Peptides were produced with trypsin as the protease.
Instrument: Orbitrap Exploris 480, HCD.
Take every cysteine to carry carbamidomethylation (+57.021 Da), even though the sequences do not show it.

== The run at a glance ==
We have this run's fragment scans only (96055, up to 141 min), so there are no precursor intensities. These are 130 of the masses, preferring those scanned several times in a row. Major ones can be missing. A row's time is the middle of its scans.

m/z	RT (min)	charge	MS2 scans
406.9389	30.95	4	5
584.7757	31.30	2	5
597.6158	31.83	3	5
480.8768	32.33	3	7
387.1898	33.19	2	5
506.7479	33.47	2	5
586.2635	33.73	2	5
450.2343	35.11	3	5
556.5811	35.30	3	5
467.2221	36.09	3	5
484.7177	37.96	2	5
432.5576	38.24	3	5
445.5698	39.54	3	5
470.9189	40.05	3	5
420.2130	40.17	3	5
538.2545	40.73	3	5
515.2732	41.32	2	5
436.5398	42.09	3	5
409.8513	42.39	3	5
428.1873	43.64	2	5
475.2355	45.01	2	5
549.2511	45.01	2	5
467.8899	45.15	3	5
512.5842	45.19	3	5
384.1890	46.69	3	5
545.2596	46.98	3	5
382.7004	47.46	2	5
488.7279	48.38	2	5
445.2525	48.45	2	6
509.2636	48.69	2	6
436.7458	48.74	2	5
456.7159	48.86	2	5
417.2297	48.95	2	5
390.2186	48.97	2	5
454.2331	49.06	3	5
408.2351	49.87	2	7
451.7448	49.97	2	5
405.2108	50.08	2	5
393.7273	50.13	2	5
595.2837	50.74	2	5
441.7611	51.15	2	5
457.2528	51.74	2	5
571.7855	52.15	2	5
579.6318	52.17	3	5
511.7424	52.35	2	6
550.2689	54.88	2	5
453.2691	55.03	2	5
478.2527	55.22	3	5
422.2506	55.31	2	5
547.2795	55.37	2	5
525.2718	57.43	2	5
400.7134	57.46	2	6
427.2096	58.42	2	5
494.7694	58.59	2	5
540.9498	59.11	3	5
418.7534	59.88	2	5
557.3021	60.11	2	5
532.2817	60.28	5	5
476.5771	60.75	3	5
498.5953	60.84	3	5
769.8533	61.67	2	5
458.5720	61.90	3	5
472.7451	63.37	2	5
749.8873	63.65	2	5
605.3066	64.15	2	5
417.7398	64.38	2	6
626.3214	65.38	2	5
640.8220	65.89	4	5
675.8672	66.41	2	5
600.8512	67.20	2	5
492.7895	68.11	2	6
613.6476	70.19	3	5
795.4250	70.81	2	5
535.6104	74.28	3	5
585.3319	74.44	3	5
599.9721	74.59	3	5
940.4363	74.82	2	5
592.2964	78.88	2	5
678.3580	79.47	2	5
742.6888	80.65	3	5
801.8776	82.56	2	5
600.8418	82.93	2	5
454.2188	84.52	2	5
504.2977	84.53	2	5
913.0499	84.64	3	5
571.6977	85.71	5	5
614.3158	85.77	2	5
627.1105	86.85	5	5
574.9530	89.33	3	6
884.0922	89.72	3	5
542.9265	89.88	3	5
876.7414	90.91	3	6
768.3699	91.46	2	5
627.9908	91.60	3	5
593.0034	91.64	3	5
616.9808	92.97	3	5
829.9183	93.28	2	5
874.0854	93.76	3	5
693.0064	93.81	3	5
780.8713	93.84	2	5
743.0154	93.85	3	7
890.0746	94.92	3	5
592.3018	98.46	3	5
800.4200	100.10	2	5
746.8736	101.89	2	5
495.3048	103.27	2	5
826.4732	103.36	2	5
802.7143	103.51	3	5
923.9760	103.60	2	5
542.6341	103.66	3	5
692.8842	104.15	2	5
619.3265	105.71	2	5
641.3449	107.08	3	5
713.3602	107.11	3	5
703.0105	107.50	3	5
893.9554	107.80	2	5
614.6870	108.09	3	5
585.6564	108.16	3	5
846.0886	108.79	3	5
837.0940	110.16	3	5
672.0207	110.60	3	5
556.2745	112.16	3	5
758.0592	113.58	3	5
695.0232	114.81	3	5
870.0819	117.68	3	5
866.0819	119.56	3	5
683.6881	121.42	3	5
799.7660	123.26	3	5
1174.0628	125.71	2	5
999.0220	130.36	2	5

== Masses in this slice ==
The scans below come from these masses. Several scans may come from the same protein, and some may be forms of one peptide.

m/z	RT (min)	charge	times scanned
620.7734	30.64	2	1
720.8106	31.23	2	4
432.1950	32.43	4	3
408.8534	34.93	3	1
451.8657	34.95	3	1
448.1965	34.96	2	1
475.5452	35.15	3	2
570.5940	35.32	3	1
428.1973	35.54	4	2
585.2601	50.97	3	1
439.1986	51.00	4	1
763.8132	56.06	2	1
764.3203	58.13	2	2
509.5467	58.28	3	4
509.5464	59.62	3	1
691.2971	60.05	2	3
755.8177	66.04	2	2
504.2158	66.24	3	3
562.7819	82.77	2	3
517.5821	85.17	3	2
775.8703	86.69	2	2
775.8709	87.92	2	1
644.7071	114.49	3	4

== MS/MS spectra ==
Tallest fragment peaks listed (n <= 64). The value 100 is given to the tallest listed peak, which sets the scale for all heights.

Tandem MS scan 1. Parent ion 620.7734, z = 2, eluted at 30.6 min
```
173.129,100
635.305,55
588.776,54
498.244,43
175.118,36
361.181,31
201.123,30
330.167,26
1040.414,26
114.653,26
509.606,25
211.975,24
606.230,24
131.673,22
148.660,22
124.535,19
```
Matched peaks:
175.118: y(1)
361.181: y(3)
498.244: y(4)
635.305: y(5)
1040.414: y(8)
201.123: b(2)
330.167: b(3)
173.129: a(2)
588.776: parent-CH4SO^2+
Likeliest peptide: SIEEM[Oxidation]HHADR (very high, 99%)
From: Bacterioferritin (bfr, Q1MA62, Rhizobium johnstonii)

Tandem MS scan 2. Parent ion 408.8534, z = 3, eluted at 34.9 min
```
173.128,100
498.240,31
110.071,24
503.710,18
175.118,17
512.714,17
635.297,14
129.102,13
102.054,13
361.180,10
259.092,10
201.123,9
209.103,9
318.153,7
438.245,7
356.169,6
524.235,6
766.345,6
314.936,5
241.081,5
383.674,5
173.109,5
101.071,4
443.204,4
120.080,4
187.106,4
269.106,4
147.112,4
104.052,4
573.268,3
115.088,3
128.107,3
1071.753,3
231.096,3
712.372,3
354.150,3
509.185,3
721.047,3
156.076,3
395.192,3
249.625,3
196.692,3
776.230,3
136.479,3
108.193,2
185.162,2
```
Compared with scan 1, this peptide measures about 15.99 Da lighter. Shared peaks include scan 1's b(2), y(1), y(3), y(4) and y(5).
Matched peaks:
175.118: y(1)
361.180: y(3)
498.240: y(4)
249.625: y(4)^2+
635.297: y(5)
318.153: y(5)^2+
766.345: y(6)
383.674: y(6)^2+
512.714: y(8)^2+
201.123: b(2)
503.710: y(8)-H2O^2+
173.128: a(2)
209.103: HA internal
231.096: EE-CO internal
241.081: EE-H2O internal
259.092: EE internal
269.106: MH internal
102.054: immonium E
104.052: immonium M
110.071: immonium H
Likeliest peptide: SIEEMHHADR (very high, 99%)
From: Bacterioferritin (bfr, Q1MA62, Rhizobium johnstonii)

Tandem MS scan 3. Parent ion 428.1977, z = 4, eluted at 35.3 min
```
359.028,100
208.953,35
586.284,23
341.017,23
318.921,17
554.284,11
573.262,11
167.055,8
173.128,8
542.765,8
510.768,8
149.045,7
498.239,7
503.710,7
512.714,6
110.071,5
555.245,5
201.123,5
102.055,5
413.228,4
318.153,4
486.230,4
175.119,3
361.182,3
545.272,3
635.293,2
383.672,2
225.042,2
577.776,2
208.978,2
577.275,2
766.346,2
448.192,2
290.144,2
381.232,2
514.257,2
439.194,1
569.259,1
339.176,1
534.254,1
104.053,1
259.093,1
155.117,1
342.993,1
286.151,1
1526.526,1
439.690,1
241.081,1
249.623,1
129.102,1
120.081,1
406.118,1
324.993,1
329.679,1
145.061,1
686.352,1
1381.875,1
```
Compared with scan 2, the neutral mass is about 485.22 Da heavier. Recurring here: scan 2's y(3), y(4), y(4)^2+, y(5), y(5)^2+, y(6), y(6)^2+ and y(8)^2+. Shifted by that mass: that scan's b(2) to 686.352 (b(6) here).
Matched peaks:
175.119: y(1)
290.144: y(2)
361.182: y(3)
498.239: y(4)
249.623: y(4)^2+
635.293: y(5)
318.153: y(5)^2+
766.346: y(6)
383.672: y(6)^2+
448.192: y(7)^2+
512.714: y(8)^2+
569.259: y(9)^2+
286.151: b(2)
486.230: b(4)
573.262: b(5)
686.352: b(6)
439.194: y(7)-H2O^2+
503.710: y(8)-H2O^2+
339.176: b(3)-H2O
555.245: b(5)-H2O
102.055: a(1)
104.053: immonium M
110.071: immonium H
Likeliest peptide: ERAESIEEMHHADR (very high, 99%)
From: Bacterioferritin (bfr, Q1MA62, Rhizobium johnstonii)

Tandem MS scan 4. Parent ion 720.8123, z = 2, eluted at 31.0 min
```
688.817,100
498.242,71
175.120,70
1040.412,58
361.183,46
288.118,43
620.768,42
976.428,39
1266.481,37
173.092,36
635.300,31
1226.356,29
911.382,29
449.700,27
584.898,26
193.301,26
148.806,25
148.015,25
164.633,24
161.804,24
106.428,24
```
Compared with scan 1, this peptide measures about 200.08 Da heavier. Recurring here: scan 1's y(1), y(3), y(4), y(5) and y(8).
Matched peaks:
175.120: y(1)
361.183: y(3)
498.242: y(4)
635.300: y(5)
911.382: y(7)
1040.412: y(8)
620.768: y(10)^2+
288.118: b(3)
1266.481: b(11)
976.428: y(8)-CH4SO
173.092: a(2)
688.817: parent-CH4SO^2+
Likeliest peptide: AESIEEM[Oxidation]HHADR (very high, 99%)
From: Bacterioferritin (bfr, Q1MA62, Rhizobium johnstonii)

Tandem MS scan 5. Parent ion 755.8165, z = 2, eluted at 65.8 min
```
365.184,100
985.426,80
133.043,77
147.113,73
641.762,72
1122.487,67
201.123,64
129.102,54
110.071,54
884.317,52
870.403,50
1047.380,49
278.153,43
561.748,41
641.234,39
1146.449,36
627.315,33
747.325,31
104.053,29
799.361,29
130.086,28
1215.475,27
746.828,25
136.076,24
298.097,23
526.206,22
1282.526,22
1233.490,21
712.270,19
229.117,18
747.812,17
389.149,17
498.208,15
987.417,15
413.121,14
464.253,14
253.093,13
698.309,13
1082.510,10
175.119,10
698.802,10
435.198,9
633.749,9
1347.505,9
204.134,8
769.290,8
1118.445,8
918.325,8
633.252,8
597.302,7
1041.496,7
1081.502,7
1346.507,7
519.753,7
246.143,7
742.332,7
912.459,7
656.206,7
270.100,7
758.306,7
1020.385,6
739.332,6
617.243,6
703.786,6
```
Matched peaks:
147.113: y(1)
278.153: y(2)
365.184: y(3)
464.253: y(4)
627.315: y(5)
799.361: y(7)
870.403: y(8)
985.426: y(9)
1122.487: y(10)
561.748: y(10)^2+
1282.526: y(11)
641.762: y(11)^2+
698.309: y(12)^2+
229.117: b(2)
389.149: b(3)
526.206: b(4)
641.234: b(5)
712.270: b(6)
769.290: b(7)
884.317: b(8)
1047.380: b(9)
1146.449: b(10)
1233.490: b(11)
617.243: b(11)^2+
129.102: y(1)-H2O
130.086: y(1)-NH3
633.252: y(11)-NH3^2+
1215.475: b(11)-H2O
1346.507: b(12)-H2O
201.123: a(2)
498.208: a(4)
253.093: HD internal
270.100: CH-CO internal
298.097: CH internal
413.121: CHD internal
104.053: immonium M
110.071: immonium H
133.043: immonium C(cam)
136.076: immonium Y
633.749: y(11)-NH3^2+ isotope
1347.505: b(12)-H2O isotope
Likeliest peptide: DICHDAGDYVSMK (very high, 99%)
From: Bacterioferritin (bfr, Q1MA62, Rhizobium johnstonii)

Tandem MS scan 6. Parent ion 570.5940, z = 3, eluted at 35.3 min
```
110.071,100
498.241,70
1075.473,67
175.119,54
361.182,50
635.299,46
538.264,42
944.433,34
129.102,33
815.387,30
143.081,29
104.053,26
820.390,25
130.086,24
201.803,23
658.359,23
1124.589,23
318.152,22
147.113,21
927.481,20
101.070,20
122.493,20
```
Same neutral mass as scan 3, at another charge and at about the same time. Shared peaks include scan 3's y(1), y(3), y(4), y(5) and y(5)^2+.
Matched peaks:
175.119: y(1)
361.182: y(3)
498.241: y(4)
635.299: y(5)
318.152: y(5)^2+
815.387: b(7)
944.433: b(8)
1075.473: b(9)
104.053: immonium M
110.071: immonium H
Likeliest peptide: ERAESIEEMHHADR (high, 90%)
From: Bacterioferritin (bfr, Q1MA62, Rhizobium johnstonii)

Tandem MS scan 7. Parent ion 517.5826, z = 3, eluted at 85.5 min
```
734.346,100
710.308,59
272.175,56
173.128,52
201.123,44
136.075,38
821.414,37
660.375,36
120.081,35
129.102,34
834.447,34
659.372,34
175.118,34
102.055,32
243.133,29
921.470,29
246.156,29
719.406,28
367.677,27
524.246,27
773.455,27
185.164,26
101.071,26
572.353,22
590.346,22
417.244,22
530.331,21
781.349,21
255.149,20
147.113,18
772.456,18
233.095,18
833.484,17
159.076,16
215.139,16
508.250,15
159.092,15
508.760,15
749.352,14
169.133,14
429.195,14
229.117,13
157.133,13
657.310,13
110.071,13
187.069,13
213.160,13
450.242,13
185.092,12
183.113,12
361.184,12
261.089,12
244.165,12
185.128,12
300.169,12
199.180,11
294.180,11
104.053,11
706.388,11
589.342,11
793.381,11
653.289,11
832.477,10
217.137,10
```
Matched peaks:
175.118: y(1)
246.156: y(2)
361.184: y(3)
524.246: y(4)
653.289: y(5)
710.308: y(6)
781.349: y(7)
229.117: b(2)
657.310: b(6)
102.055: a(1)
201.123: a(2)
429.195: LEAD internal
136.075: immonium Y
Likeliest peptide: EVLEADLAGEYDAR (very high, 99%)
From: Bacterioferritin (bfr, Q1MA62, Rhizobium johnstonii)
Probably mixed in: EMIEILER/2 at m/z 516.77, with b(2) 261.089, y(3) 417.244, y(4) 530.331, y(5) 659.372, y(6) 772.456

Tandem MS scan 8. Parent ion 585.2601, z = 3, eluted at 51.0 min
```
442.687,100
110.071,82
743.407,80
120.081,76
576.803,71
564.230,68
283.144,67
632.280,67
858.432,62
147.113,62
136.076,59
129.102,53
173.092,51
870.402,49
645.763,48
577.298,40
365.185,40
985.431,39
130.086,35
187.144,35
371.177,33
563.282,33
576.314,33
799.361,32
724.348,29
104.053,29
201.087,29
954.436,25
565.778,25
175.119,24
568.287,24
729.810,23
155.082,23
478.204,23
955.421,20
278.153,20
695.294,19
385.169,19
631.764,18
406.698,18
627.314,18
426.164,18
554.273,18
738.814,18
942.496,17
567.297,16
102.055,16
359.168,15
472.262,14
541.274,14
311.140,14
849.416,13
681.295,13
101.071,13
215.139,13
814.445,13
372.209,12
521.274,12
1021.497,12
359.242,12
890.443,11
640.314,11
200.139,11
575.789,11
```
Against scan 5, this peptide measures about 243.14 Da heavier. The peaks in common include scan 5's y(1), y(2), y(3), y(5), y(7), y(8) and y(9). Shifted by that mass, divided by the ion's charge: that scan's b(3) to 632.280 (b(5) here), b(11)^2+ to 738.814 (b(13)^2+ here).
Matched peaks:
147.113: y(1)
278.153: y(2)
365.185: y(3)
627.314: y(5)
799.361: y(7)
870.402: y(8)
985.431: y(9)
359.168: b(3)
632.280: b(5)
385.169: b(6)^2+
442.687: b(7)^2+
478.204: b(8)^2+
564.230: b(10)^2+
645.763: b(11)^2+
695.294: b(12)^2+
738.814: b(13)^2+
129.102: y(1)-H2O
130.086: y(1)-NH3
729.810: b(13)-H2O^2+
104.053: immonium M
110.071: immonium H
136.076: immonium Y
Likeliest peptide: SRDICHDAGDYVSMK (very high, 99%)
From: Bacterioferritin (bfr, Q1MA62, Rhizobium johnstonii)
Probably mixed in: FYDPQQGSVK/2 at m/z 584.79, with b(2) 311.140, b(3) 426.164, y(7) 743.407, y(8) 858.432, y(9) 1021.497

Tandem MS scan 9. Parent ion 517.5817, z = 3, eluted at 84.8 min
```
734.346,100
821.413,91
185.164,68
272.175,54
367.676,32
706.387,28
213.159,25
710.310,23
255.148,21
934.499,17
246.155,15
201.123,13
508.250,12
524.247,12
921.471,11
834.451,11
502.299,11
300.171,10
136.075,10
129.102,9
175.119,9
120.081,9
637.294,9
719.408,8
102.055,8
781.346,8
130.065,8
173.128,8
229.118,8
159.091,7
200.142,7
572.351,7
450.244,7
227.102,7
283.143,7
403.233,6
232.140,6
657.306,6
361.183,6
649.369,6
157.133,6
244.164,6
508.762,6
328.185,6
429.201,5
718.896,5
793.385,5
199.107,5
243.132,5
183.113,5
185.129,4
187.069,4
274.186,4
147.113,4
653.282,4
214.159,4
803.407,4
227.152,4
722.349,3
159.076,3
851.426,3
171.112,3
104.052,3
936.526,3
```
The same precursor as scan 7. The peaks in common include scan 7's b(6), y(1), y(2), y(3), y(4), y(5), y(6) and y(7).
Matched peaks:
175.119: y(1)
246.155: y(2)
361.183: y(3)
524.247: y(4)
653.282: y(5)
710.310: y(6)
781.346: y(7)
229.118: b(2)
657.306: b(6)
102.055: a(1)
201.123: a(2)
136.075: immonium Y
Likeliest peptide: EVLEADLAGEYDAR (high, 90%)
From: Bacterioferritin (bfr, Q1MA62, Rhizobium johnstonii)
Probably mixed in: VLDGFVERV/2 at m/z 517.29, with b(2) 213.159, y(2) 274.186, b(3) 328.185, y(4) 502.299, y(5) 649.369, y(6) 706.387, y(7) 821.413, y(8) 934.499

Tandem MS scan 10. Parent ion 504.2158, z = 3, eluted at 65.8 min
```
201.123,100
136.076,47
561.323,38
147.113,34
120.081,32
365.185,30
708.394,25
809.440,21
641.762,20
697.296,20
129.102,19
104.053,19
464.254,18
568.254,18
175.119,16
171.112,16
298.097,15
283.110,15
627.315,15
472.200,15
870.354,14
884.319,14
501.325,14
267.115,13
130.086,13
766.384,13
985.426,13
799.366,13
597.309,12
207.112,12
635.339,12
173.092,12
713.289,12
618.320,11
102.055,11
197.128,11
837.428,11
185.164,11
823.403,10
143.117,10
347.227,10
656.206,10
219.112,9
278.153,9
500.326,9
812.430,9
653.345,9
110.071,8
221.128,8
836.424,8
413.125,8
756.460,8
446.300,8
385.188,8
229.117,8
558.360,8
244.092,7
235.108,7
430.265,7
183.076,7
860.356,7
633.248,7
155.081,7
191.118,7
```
Same neutral mass as scan 5, at another charge and at about the same time. Recurring here: that scan's y(1), y(2), y(3), y(4), y(5), y(7), y(9) and y(11)^2+.
Matched peaks:
147.113: y(1)
278.153: y(2)
365.185: y(3)
464.254: y(4)
627.315: y(5)
799.366: y(7)
985.426: y(9)
641.762: y(11)^2+
229.117: b(2)
884.319: b(8)
129.102: y(1)-H2O
130.086: y(1)-NH3
633.248: y(11)-NH3^2+
201.123: a(2)
244.092: DAG internal
413.125: CHD internal
104.053: immonium M
110.071: immonium H
136.076: immonium Y
Likeliest peptide: DICHDAGDYVSMK (very high, 99%)
From: Bacterioferritin (bfr, Q1MA62, Rhizobium johnstonii)

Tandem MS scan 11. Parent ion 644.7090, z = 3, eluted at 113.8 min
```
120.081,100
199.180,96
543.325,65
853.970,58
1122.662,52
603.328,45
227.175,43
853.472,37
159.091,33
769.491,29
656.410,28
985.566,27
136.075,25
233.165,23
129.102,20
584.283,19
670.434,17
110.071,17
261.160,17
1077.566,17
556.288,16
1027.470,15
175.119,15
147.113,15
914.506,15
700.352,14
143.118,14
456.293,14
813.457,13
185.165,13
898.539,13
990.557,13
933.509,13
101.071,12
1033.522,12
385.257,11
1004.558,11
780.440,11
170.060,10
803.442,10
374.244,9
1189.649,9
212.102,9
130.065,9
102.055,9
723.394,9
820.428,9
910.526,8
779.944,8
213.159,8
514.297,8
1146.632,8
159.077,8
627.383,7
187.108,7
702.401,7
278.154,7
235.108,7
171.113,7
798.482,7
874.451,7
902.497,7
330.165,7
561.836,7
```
Matched peaks:
175.119: y(1)
385.257: y(3)
456.293: y(4)
670.434: y(6)
798.482: y(7)
1122.662: y(10)
561.836: y(10)^2+
723.394: y(13)^2+
779.944: y(14)^2+
853.472: y(15)^2+
227.175: b(2)
374.244: b(3)
199.180: a(2)
101.071: immonium Q
102.055: immonium E
110.071: immonium H
120.081: immonium F
780.440: y(14)^2+ isotope
853.970: y(15)^2+ isotope
Likeliest peptide: IIFLEGHPNLQTLAPLR (very high, 99%)
From: Bacterioferritin (bfr, Q1MA62, Rhizobium johnstonii)
Probably mixed in: VLYTWLEPLR/2 at m/z 645.37, with b(2) 213.159, y(4) 514.297, y(5) 627.383, y(6) 813.457, y(7) 914.506, y(8) 1077.566

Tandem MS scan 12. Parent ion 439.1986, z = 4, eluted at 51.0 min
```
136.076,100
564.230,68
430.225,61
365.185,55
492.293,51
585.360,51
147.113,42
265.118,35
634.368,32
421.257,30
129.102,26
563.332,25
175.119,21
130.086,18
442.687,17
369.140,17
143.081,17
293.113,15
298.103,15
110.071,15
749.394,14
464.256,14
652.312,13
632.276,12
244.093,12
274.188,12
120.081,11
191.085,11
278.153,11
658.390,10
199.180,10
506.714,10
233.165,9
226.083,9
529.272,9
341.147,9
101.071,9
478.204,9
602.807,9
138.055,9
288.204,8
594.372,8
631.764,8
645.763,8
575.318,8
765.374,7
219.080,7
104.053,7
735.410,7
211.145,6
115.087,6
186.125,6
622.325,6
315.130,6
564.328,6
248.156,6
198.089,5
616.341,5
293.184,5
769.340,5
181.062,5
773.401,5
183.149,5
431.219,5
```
The same neutral mass as scan 8, at another charge and at about the same time. The peaks in common include that scan's b(5), b(7)^2+, b(8)^2+, b(10)^2+, b(11)^2+, y(1), y(2) and y(3).
Matched peaks:
147.113: y(1)
278.153: y(2)
365.185: y(3)
464.256: y(4)
632.276: b(5)
769.340: b(6)
442.687: b(7)^2+
478.204: b(8)^2+
506.714: b(9)^2+
564.230: b(10)^2+
645.763: b(11)^2+
129.102: y(1)-H2O
130.086: y(1)-NH3
104.053: immonium M
110.071: immonium H
136.076: immonium Y
Likeliest peptide: SRDICHDAGDYVSMK (very high, 99%)
From: Bacterioferritin (bfr, Q1MA62, Rhizobium johnstonii)
Probably mixed in: QDAAAFVR/2 at m/z 439.23, with y(1) 175.119, b(2) 244.093, y(2) 274.188, b(3) 315.130, y(3) 421.257, y(4) 492.293, y(5) 563.332, y(6) 634.368, y(7) 749.394

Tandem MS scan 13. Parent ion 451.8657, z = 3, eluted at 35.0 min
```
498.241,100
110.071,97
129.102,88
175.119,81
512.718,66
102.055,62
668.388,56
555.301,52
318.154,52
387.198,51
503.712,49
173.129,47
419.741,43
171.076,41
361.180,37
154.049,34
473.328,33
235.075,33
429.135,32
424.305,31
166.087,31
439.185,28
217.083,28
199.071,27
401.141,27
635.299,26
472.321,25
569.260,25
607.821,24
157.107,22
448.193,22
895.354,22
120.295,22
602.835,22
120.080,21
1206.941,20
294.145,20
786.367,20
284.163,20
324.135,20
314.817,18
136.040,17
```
Relative to scan 2, the neutral mass is about 129.04 Da heavier. Shared peaks include scan 2's y(1), y(3), y(4), y(5), y(5)^2+ and y(8)^2+. Moved by the same mass, divided by the ion's charge: scan 2's y(6)^2+ to 448.193 (y(7)^2+ here).
Matched peaks:
175.119: y(1)
361.180: y(3)
498.241: y(4)
635.299: y(5)
318.154: y(5)^2+
448.193: y(7)^2+
512.718: y(8)^2+
569.260: y(9)^2+
217.083: b(2)
157.107: y(1)-H2O
439.185: y(7)-H2O^2+
503.712: y(8)-H2O^2+
199.071: b(2)-H2O
102.055: a(1)
110.071: immonium H
Likeliest peptide: ESIEEMHHADR (very high, 99%)
From: Bacterioferritin (bfr, Q1MA62, Rhizobium johnstonii)

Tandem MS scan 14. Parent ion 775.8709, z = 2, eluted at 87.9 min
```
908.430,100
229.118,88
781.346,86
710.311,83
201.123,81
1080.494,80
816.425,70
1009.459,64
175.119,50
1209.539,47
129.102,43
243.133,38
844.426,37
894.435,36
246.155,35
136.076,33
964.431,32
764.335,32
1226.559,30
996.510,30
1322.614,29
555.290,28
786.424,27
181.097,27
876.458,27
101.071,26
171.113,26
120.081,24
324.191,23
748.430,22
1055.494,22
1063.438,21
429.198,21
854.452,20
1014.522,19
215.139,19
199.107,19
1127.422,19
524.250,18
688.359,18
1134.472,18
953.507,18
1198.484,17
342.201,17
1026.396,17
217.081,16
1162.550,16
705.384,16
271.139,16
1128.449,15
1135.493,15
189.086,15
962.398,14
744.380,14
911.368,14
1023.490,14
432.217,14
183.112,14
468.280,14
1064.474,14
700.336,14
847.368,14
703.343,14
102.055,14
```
Same neutral mass as scan 7, at another charge, but 2 min later. The peaks in common include scan 7's b(2), y(1), y(2), y(4), y(6) and y(7).
Matched peaks:
175.119: y(1)
246.155: y(2)
524.250: y(4)
710.311: y(6)
781.346: y(7)
894.435: y(8)
1009.459: y(9)
1080.494: y(10)
1209.539: y(11)
1322.614: y(12)
229.118: b(2)
342.201: b(3)
324.191: b(3)-H2O
102.055: a(1)
201.123: a(2)
215.139: LE-CO internal
243.133: LE internal
429.198: LEAD internal
136.076: immonium Y
Likeliest peptide: EVLEADLAGEYDAR (very high, 99%)
From: Bacterioferritin (bfr, Q1MA62, Rhizobium johnstonii)
Probably mixed in: IPSAVGYQPTLATDM[Oxidation]GQM[Oxidation]QER/3 at m/z 775.70, with y(3) 432.217, b(5) 468.280, y(6) 764.335, b(8) 816.425, y(7) 911.368, b(10) 1014.522, y(8) 1026.396, y(10) 1198.484

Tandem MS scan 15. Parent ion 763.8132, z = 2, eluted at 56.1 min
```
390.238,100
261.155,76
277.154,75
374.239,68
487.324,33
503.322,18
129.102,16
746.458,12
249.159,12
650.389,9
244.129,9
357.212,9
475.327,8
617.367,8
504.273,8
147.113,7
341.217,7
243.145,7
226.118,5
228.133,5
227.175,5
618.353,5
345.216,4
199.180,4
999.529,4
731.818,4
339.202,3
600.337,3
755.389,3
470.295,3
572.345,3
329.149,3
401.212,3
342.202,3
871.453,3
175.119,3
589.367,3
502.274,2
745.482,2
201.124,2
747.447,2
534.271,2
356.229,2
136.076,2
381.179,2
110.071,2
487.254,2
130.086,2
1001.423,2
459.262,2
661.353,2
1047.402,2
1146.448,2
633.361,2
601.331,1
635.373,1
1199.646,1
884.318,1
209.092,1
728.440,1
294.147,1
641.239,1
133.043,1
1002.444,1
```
Compared with scan 10, the neutral mass is about 15.99 Da heavier. Recurring here: that scan's b(8) and y(1). Moved by the same mass: scan 10's y(2) to 294.147, y(3) to 381.179, y(9) to 1001.423.
Matched peaks:
147.113: y(1)
294.147: y(2)
381.179: y(3)
1001.423: y(9)
641.239: b(5)
884.318: b(8)
1146.448: b(10)
129.102: y(1)-H2O
130.086: y(1)-NH3
201.124: a(2)
731.818: parent-CH4SO^2+
110.071: immonium H
133.043: immonium C(cam)
136.076: immonium Y
Likeliest peptide: DICHDAGDYVSM[Oxidation]K (high, 90%)
From: Bacterioferritin (bfr, Q1MA62, Rhizobium johnstonii)

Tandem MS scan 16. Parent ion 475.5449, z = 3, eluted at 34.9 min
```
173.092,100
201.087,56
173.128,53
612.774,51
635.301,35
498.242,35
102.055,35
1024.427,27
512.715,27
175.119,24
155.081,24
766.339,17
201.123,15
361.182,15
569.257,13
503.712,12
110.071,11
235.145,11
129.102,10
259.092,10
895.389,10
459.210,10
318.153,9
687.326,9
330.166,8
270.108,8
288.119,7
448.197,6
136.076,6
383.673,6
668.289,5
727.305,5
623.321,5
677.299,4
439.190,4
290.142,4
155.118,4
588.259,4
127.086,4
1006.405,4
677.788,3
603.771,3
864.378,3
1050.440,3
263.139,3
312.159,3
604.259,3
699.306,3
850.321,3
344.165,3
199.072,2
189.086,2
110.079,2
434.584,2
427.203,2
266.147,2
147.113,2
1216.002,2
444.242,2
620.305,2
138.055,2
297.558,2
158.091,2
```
Against scan 4, this peptide measures about 16.00 Da lighter. The peaks in common include that scan's b(3), y(1), y(3), y(4) and y(5). Moved by the same mass, divided by the ion's charge: scan 4's y(7) to 895.389, y(8) to 1024.427, y(10)^2+ to 612.774.
Matched peaks:
175.119: y(1)
290.142: y(2)
361.182: y(3)
498.242: y(4)
635.301: y(5)
318.153: y(5)^2+
766.339: y(6)
383.673: y(6)^2+
895.389: y(7)
448.197: y(7)^2+
1024.427: y(8)
512.715: y(8)^2+
569.257: y(9)^2+
612.774: y(10)^2+
677.299: y(11)^2+
201.087: b(2)
288.119: b(3)
158.091: y(1)-NH3
439.190: y(7)-H2O^2+
1006.405: y(8)-H2O
503.712: y(8)-H2O^2+
603.771: y(10)-H2O^2+
604.259: y(10)-NH3^2+
668.289: y(11)-H2O^2+
270.108: b(3)-H2O
173.092: a(2)
173.128: SI-CO internal
201.123: SI internal
259.092: EE internal
330.166: ESI internal
459.210: ESIE internal
102.055: immonium E
110.071: immonium H
Likeliest peptide: AESIEEMHHADR (very high, 99%)
From: Bacterioferritin (bfr, Q1MA62, Rhizobium johnstonii)

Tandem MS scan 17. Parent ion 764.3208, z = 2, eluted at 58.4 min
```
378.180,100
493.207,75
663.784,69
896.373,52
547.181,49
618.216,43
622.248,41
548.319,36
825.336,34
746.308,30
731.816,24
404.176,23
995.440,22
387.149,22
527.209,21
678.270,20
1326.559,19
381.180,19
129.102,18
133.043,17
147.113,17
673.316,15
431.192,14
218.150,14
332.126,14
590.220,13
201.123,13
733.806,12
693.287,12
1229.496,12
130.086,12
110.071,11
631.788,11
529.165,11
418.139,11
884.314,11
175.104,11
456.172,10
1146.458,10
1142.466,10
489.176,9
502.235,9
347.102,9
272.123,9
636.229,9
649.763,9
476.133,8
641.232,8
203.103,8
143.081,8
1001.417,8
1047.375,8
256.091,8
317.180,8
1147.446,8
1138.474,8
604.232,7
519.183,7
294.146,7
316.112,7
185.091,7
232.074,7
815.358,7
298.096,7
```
Matched peaks:
147.113: y(1)
294.146: y(2)
381.180: y(3)
815.358: y(7)
1001.417: y(9)
1138.474: y(10)
649.763: y(11)^2+
641.232: b(5)
884.314: b(8)
1047.375: b(9)
1146.458: b(10)
129.102: y(1)-H2O
130.086: y(1)-NH3
317.180: y(3)-CH4SO
201.123: a(2)
731.816: parent-CH4SO^2+
110.071: immonium H
133.043: immonium C(cam)
Likeliest peptide: DICHDAGDYVSM[Oxidation]K via the M+1 peak (high, 90%)
From: Bacterioferritin (bfr, Q1MA62, Rhizobium johnstonii)

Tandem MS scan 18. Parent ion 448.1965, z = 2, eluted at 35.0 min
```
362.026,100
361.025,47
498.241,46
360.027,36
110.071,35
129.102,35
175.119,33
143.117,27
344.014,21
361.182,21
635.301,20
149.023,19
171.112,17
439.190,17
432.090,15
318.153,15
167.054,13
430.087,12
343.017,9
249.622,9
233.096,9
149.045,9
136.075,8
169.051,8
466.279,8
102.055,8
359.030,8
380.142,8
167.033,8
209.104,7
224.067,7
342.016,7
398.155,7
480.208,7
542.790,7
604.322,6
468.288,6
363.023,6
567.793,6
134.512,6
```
Compared with scan 2, this peptide measures about 329.16 Da lighter. Shared peaks include scan 2's y(1), y(3), y(4), y(4)^2+, y(5) and y(5)^2+.
Matched peaks:
175.119: y(1)
361.182: y(3)
498.241: y(4)
249.622: y(4)^2+
635.301: y(5)
318.153: y(5)^2+
380.142: b(3)-H2O
102.055: a(1)
233.096: a(2)
439.190: parent-H2O^2+
110.071: immonium H
Likeliest peptide: EMHHADR (high, 95%)
From: Bacterioferritin (bfr, Q1MA62, Rhizobium johnstonii)

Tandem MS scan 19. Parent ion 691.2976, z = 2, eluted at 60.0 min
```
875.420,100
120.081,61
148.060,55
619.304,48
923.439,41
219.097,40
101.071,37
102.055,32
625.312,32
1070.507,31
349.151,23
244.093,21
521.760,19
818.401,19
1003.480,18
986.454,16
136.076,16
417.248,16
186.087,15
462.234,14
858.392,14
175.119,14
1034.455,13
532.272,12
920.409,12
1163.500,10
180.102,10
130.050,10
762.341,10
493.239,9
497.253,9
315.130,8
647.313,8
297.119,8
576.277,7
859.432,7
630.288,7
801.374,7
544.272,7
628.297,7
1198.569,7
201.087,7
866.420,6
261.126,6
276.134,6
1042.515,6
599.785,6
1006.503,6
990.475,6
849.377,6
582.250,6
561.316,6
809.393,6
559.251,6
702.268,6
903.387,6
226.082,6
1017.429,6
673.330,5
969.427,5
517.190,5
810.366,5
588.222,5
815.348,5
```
Matched peaks:
148.060: y(1)
219.097: y(2)
349.151: b(3)
462.234: b(4)
576.277: b(5)
647.313: b(6)
762.341: b(7)
849.377: b(8)
920.409: b(9)
1034.455: b(10)
1163.500: b(11)
130.050: y(1)-H2O
201.087: y(2)-H2O
559.251: b(5)-NH3
630.288: b(6)-NH3
903.387: b(9)-NH3
1017.429: b(10)-NH3
297.119: ANE-H2O internal
315.130: ANE internal
101.071: immonium Q
102.055: immonium E
136.076: immonium Y
Likeliest peptide: YGQLNADSANEAE (very high, 99%)
From: Bacterioferritin (bfr, Q1MA62, Rhizobium johnstonii)
Probably mixed in: IM[Oxidation]VHQPSGGFQGQASDIER/3 at m/z 691.67, with y(1) 175.119, b(2) 261.126, y(3) 417.248, b(4) 497.253, y(4) 532.272, y(5) 619.304, b(5) 625.312, b(7) 809.393, y(7) 818.401, b(8) 866.420, y(8) 875.420, b(9) 923.439, y(9) 1003.480, b(10) 1070.507, b(11) 1198.569

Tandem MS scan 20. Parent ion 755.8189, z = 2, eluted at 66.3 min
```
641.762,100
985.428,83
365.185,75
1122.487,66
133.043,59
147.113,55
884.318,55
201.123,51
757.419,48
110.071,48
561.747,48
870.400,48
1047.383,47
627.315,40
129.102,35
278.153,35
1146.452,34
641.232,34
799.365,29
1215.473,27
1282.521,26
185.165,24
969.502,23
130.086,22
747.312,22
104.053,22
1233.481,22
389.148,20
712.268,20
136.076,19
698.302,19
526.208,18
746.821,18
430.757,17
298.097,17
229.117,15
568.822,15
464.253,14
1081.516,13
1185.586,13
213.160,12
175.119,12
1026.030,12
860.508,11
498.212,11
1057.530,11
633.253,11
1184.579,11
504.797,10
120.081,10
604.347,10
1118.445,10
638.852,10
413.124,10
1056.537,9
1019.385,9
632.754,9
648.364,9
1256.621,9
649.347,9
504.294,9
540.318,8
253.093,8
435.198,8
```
The same neutral mass as scan 10, at another charge and at about the same time. Shared peaks include that scan's y(1), y(2), y(3), y(4), y(5), y(7), y(9) and y(11)^2+.
Matched peaks:
147.113: y(1)
278.153: y(2)
365.185: y(3)
464.253: y(4)
627.315: y(5)
799.365: y(7)
870.400: y(8)
985.428: y(9)
1122.487: y(10)
561.747: y(10)^2+
1282.521: y(11)
641.762: y(11)^2+
698.302: y(12)^2+
229.117: b(2)
389.148: b(3)
526.208: b(4)
641.232: b(5)
712.268: b(6)
884.318: b(8)
1047.383: b(9)
1146.452: b(10)
1233.481: b(11)
129.102: y(1)-H2O
130.086: y(1)-NH3
632.754: y(11)-H2O^2+
633.253: y(11)-NH3^2+
1215.473: b(11)-H2O
201.123: a(2)
498.212: a(4)
1019.385: a(9)
747.312: parent-NH3^2+
253.093: HD internal
298.097: CH internal
413.124: CHD internal
104.053: immonium M
110.071: immonium H
133.043: immonium C(cam)
136.076: immonium Y
Likeliest peptide: DICHDAGDYVSMK (very high, 99%)
From: Bacterioferritin (bfr, Q1MA62, Rhizobium johnstonii)
Probably mixed in: IVTGRPVHFAGASPDPALATER/3 at m/z 754.74, with y(1) 175.119, b(2) 213.160, y(7) 757.419, b(8) 860.508, y(9) 969.502, y(10) 1056.537

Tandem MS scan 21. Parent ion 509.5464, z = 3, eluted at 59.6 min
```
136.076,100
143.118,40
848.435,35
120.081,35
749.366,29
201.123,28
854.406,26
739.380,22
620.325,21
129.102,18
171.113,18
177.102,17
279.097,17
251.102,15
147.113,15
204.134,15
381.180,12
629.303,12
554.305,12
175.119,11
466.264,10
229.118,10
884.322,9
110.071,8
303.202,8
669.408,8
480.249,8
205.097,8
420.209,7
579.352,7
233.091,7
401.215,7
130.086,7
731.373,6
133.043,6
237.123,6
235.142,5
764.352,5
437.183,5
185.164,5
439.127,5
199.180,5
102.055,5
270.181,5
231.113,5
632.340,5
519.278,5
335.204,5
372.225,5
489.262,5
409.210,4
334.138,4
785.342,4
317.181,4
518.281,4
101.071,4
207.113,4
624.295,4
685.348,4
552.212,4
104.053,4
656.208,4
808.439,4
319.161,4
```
The same neutral mass as scan 15, at another charge, but 4 min later. Recurring here: that scan's b(8), y(1) and y(3).
Matched peaks:
147.113: y(1)
381.180: y(3)
480.249: y(4)
229.118: b(2)
884.322: b(8)
129.102: y(1)-H2O
130.086: y(1)-NH3
317.181: y(3)-CH4SO
201.123: a(2)
104.053: immonium M
110.071: immonium H
133.043: immonium C(cam)
136.076: immonium Y
Likeliest peptide: DICHDAGDYVSM[Oxidation]K (high, 90%)
From: Bacterioferritin (bfr, Q1MA62, Rhizobium johnstonii)
Probably mixed in: YDCLYVGK/2 at m/z 509.24, with y(2) 204.134, b(2) 279.097, y(3) 303.202, b(3) 439.127, y(4) 466.264, b(4) 552.212, y(5) 579.352, y(6) 739.380, y(7) 854.406

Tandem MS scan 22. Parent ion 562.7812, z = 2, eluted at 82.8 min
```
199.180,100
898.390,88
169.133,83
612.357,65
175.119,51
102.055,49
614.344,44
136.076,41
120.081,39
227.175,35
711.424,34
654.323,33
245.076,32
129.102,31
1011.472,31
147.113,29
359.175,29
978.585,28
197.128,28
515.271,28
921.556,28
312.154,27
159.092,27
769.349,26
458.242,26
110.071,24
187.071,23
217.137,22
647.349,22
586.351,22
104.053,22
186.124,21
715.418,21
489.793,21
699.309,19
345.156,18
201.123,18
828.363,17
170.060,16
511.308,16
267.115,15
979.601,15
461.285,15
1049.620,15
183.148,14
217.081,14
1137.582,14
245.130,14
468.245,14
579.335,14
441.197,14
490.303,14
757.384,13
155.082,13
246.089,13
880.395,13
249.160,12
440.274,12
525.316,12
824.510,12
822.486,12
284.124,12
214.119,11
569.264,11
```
Matched peaks:
147.113: y(1)
468.245: y(4)
654.323: y(5)
769.349: y(6)
898.390: y(7)
1011.472: y(8)
227.175: b(2)
129.102: y(1)-H2O
199.180: a(2)
102.055: immonium E
136.076: immonium Y
159.092: immonium W
Likeliest peptide: LLEDWGYTK (high, 90%)
From: Bacterioferritin (bfr, Q1MA62, Rhizobium johnstonii)
Probably mixed in: IMNVIGEPVDEAGPLVTAHKR/4 at m/z 562.31, with y(1) 175.119, b(2) 245.130, b(3) 359.175, y(3) 440.274, b(4) 458.242, y(4) 511.308, y(5) 612.357, y(6) 711.424, y(7) 824.510, y(8) 921.556, y(9) 978.585, y(10) 1049.620

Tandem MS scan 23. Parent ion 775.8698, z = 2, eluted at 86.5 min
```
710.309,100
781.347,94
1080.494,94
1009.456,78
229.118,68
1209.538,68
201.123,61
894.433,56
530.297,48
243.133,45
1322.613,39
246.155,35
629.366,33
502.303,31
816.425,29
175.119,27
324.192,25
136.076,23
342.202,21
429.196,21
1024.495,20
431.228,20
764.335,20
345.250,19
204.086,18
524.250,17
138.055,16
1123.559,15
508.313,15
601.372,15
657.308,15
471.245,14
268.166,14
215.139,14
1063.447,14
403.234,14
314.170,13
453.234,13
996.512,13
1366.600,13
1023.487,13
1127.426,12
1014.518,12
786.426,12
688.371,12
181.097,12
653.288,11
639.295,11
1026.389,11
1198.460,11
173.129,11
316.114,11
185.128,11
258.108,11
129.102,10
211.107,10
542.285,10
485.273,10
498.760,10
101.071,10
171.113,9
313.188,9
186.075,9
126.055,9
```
The same neutral mass as scan 7, at another charge. Recurring here: scan 7's b(2), b(6), y(1), y(2), y(4), y(5), y(6) and y(7).
Matched peaks:
175.119: y(1)
246.155: y(2)
524.250: y(4)
653.288: y(5)
710.309: y(6)
781.347: y(7)
894.433: y(8)
1009.456: y(9)
1080.494: y(10)
1209.538: y(11)
1322.613: y(12)
229.118: b(2)
342.202: b(3)
471.245: b(4)
542.285: b(5)
657.308: b(6)
211.107: b(2)-H2O
324.192: b(3)-H2O
453.234: b(4)-H2O
639.295: b(6)-H2O
201.123: a(2)
185.128: LA internal
215.139: LE-CO internal
243.133: LE internal
258.108: AGE internal
314.170: LEA internal
316.114: EAD internal
429.196: LEAD internal
136.076: immonium Y
Likeliest peptide: EVLEADLAGEYDAR (very high, 99%)
From: Bacterioferritin (bfr, Q1MA62, Rhizobium johnstonii)

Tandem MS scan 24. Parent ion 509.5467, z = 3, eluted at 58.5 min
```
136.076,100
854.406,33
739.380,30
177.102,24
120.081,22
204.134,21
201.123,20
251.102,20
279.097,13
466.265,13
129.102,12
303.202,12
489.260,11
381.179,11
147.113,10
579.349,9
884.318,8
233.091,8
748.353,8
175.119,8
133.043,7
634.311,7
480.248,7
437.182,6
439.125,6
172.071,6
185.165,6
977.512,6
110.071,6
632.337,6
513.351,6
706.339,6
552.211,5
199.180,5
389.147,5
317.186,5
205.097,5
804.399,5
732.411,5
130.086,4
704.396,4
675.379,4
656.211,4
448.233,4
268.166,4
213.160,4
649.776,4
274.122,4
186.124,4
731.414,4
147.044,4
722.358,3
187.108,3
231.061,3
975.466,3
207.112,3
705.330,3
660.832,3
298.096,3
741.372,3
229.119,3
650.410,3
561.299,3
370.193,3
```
The same precursor as scan 21. Recurring here: that scan's b(2), b(8), y(1), y(3) and y(4).
Matched peaks:
147.113: y(1)
381.179: y(3)
480.248: y(4)
229.119: b(2)
389.147: b(3)
884.318: b(8)
129.102: y(1)-H2O
130.086: y(1)-NH3
201.123: a(2)
110.071: immonium H
133.043: immonium C(cam)
136.076: immonium Y
Likeliest peptide: DICHDAGDYVSM[Oxidation]K (very high, 99%)
From: Bacterioferritin (bfr, Q1MA62, Rhizobium johnstonii)
Probably mixed in: YDCLYVGK/2 at m/z 509.24, with y(2) 204.134, b(2) 279.097, y(3) 303.202, b(3) 439.125, y(4) 466.265, b(4) 552.211, y(5) 579.349, y(6) 739.380, y(7) 854.406

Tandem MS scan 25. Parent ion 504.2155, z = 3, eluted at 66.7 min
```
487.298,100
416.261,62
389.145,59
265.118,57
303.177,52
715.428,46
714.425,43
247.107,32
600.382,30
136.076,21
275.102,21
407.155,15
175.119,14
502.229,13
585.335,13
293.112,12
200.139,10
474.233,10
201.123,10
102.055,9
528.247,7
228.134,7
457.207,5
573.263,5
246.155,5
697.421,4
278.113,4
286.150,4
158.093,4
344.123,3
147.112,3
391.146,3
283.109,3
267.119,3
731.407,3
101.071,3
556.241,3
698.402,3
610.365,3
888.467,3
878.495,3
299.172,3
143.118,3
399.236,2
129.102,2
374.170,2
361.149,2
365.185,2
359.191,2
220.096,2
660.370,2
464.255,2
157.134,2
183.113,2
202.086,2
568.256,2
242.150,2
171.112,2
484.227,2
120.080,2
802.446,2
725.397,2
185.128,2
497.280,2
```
The same precursor as scan 10. Recurring here: that scan's y(1), y(3) and y(4).
Matched peaks:
147.112: y(1)
365.185: y(3)
464.255: y(4)
389.145: b(3)
129.102: y(1)-H2O
201.123: a(2)
361.149: a(3)
136.076: immonium Y
Likeliest peptide: DICHDAGDYVSMK (high, 90%)
From: Bacterioferritin (bfr, Q1MA62, Rhizobium johnstonii)
Probably mixed in: EYNLALGAR/2 at m/z 503.77, with y(1) 175.119, y(2) 246.155, b(2) 293.112, y(3) 303.177, b(3) 407.155, y(4) 416.261, y(5) 487.298, y(6) 600.382, y(7) 714.425

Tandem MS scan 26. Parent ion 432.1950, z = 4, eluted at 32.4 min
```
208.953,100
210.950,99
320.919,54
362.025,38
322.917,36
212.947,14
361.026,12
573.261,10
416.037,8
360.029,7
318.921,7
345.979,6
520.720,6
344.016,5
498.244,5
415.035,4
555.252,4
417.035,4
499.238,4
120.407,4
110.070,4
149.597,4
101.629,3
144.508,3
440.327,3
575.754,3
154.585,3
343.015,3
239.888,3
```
Compared with scan 3, this peptide measures about 15.99 Da heavier. Recurring here: scan 3's b(5) and y(4). Shifted by that mass, divided by the ion's charge: that scan's y(8)^2+ to 520.720.
Matched peaks:
498.244: y(4)
520.720: y(8)^2+
573.261: b(5)
555.252: b(5)-H2O
110.070: immonium H
Likeliest peptide: ERAESIEEM[Oxidation]HHADR (low, 60%)
From: Bacterioferritin (bfr, Q1MA62, Rhizobium johnstonii), if the peptide is right

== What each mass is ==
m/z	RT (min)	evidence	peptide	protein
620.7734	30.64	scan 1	SIEEM[Oxidation]HHADR	bfr
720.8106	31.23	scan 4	AESIEEM[Oxidation]HHADR	bfr
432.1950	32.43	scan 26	ERAESIEEM[Oxidation]HHADR (uncertain)	bfr, if the peptide is right
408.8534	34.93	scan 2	SIEEMHHADR	bfr
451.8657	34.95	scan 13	ESIEEMHHADR	bfr
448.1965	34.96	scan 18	EMHHADR	bfr
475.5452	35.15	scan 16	AESIEEMHHADR	bfr
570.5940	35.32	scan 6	ERAESIEEMHHADR	bfr
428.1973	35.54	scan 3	ERAESIEEMHHADR	bfr
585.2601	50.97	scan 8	SRDICHDAGDYVSMK	bfr
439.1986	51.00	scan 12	SRDICHDAGDYVSMK	bfr
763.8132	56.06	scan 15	DICHDAGDYVSM[Oxidation]K	bfr
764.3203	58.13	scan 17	DICHDAGDYVSM[Oxidation]K via the M+1 peak	bfr
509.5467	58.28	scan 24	DICHDAGDYVSM[Oxidation]K	bfr
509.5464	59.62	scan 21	DICHDAGDYVSM[Oxidation]K	bfr
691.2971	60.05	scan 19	YGQLNADSANEAE	bfr
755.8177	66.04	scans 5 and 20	DICHDAGDYVSMK	bfr
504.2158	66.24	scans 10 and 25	DICHDAGDYVSMK	bfr
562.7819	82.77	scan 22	LLEDWGYTK	bfr
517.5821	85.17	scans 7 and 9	EVLEADLAGEYDAR	bfr
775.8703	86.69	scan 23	EVLEADLAGEYDAR	bfr
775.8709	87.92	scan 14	EVLEADLAGEYDAR	bfr
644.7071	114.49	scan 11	IIFLEGHPNLQTLAPLR	bfr

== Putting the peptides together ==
- Scans 1, 2, 3, 4, 5, 6, 7, 8, 9, 10, 11, 12, 13, 14, 15, 16, 17, 18, 19, 20, 21, 22, 23, 24 and 25: 11 peptides of Bacterioferritin (bfr, Q1MA62, Rhizobium johnstonii). These scans cover residues 31-39, 44-57, 62-78, 85-98, 104-118 and 149-161 of its 161 residues. Scan 26 may belong here too.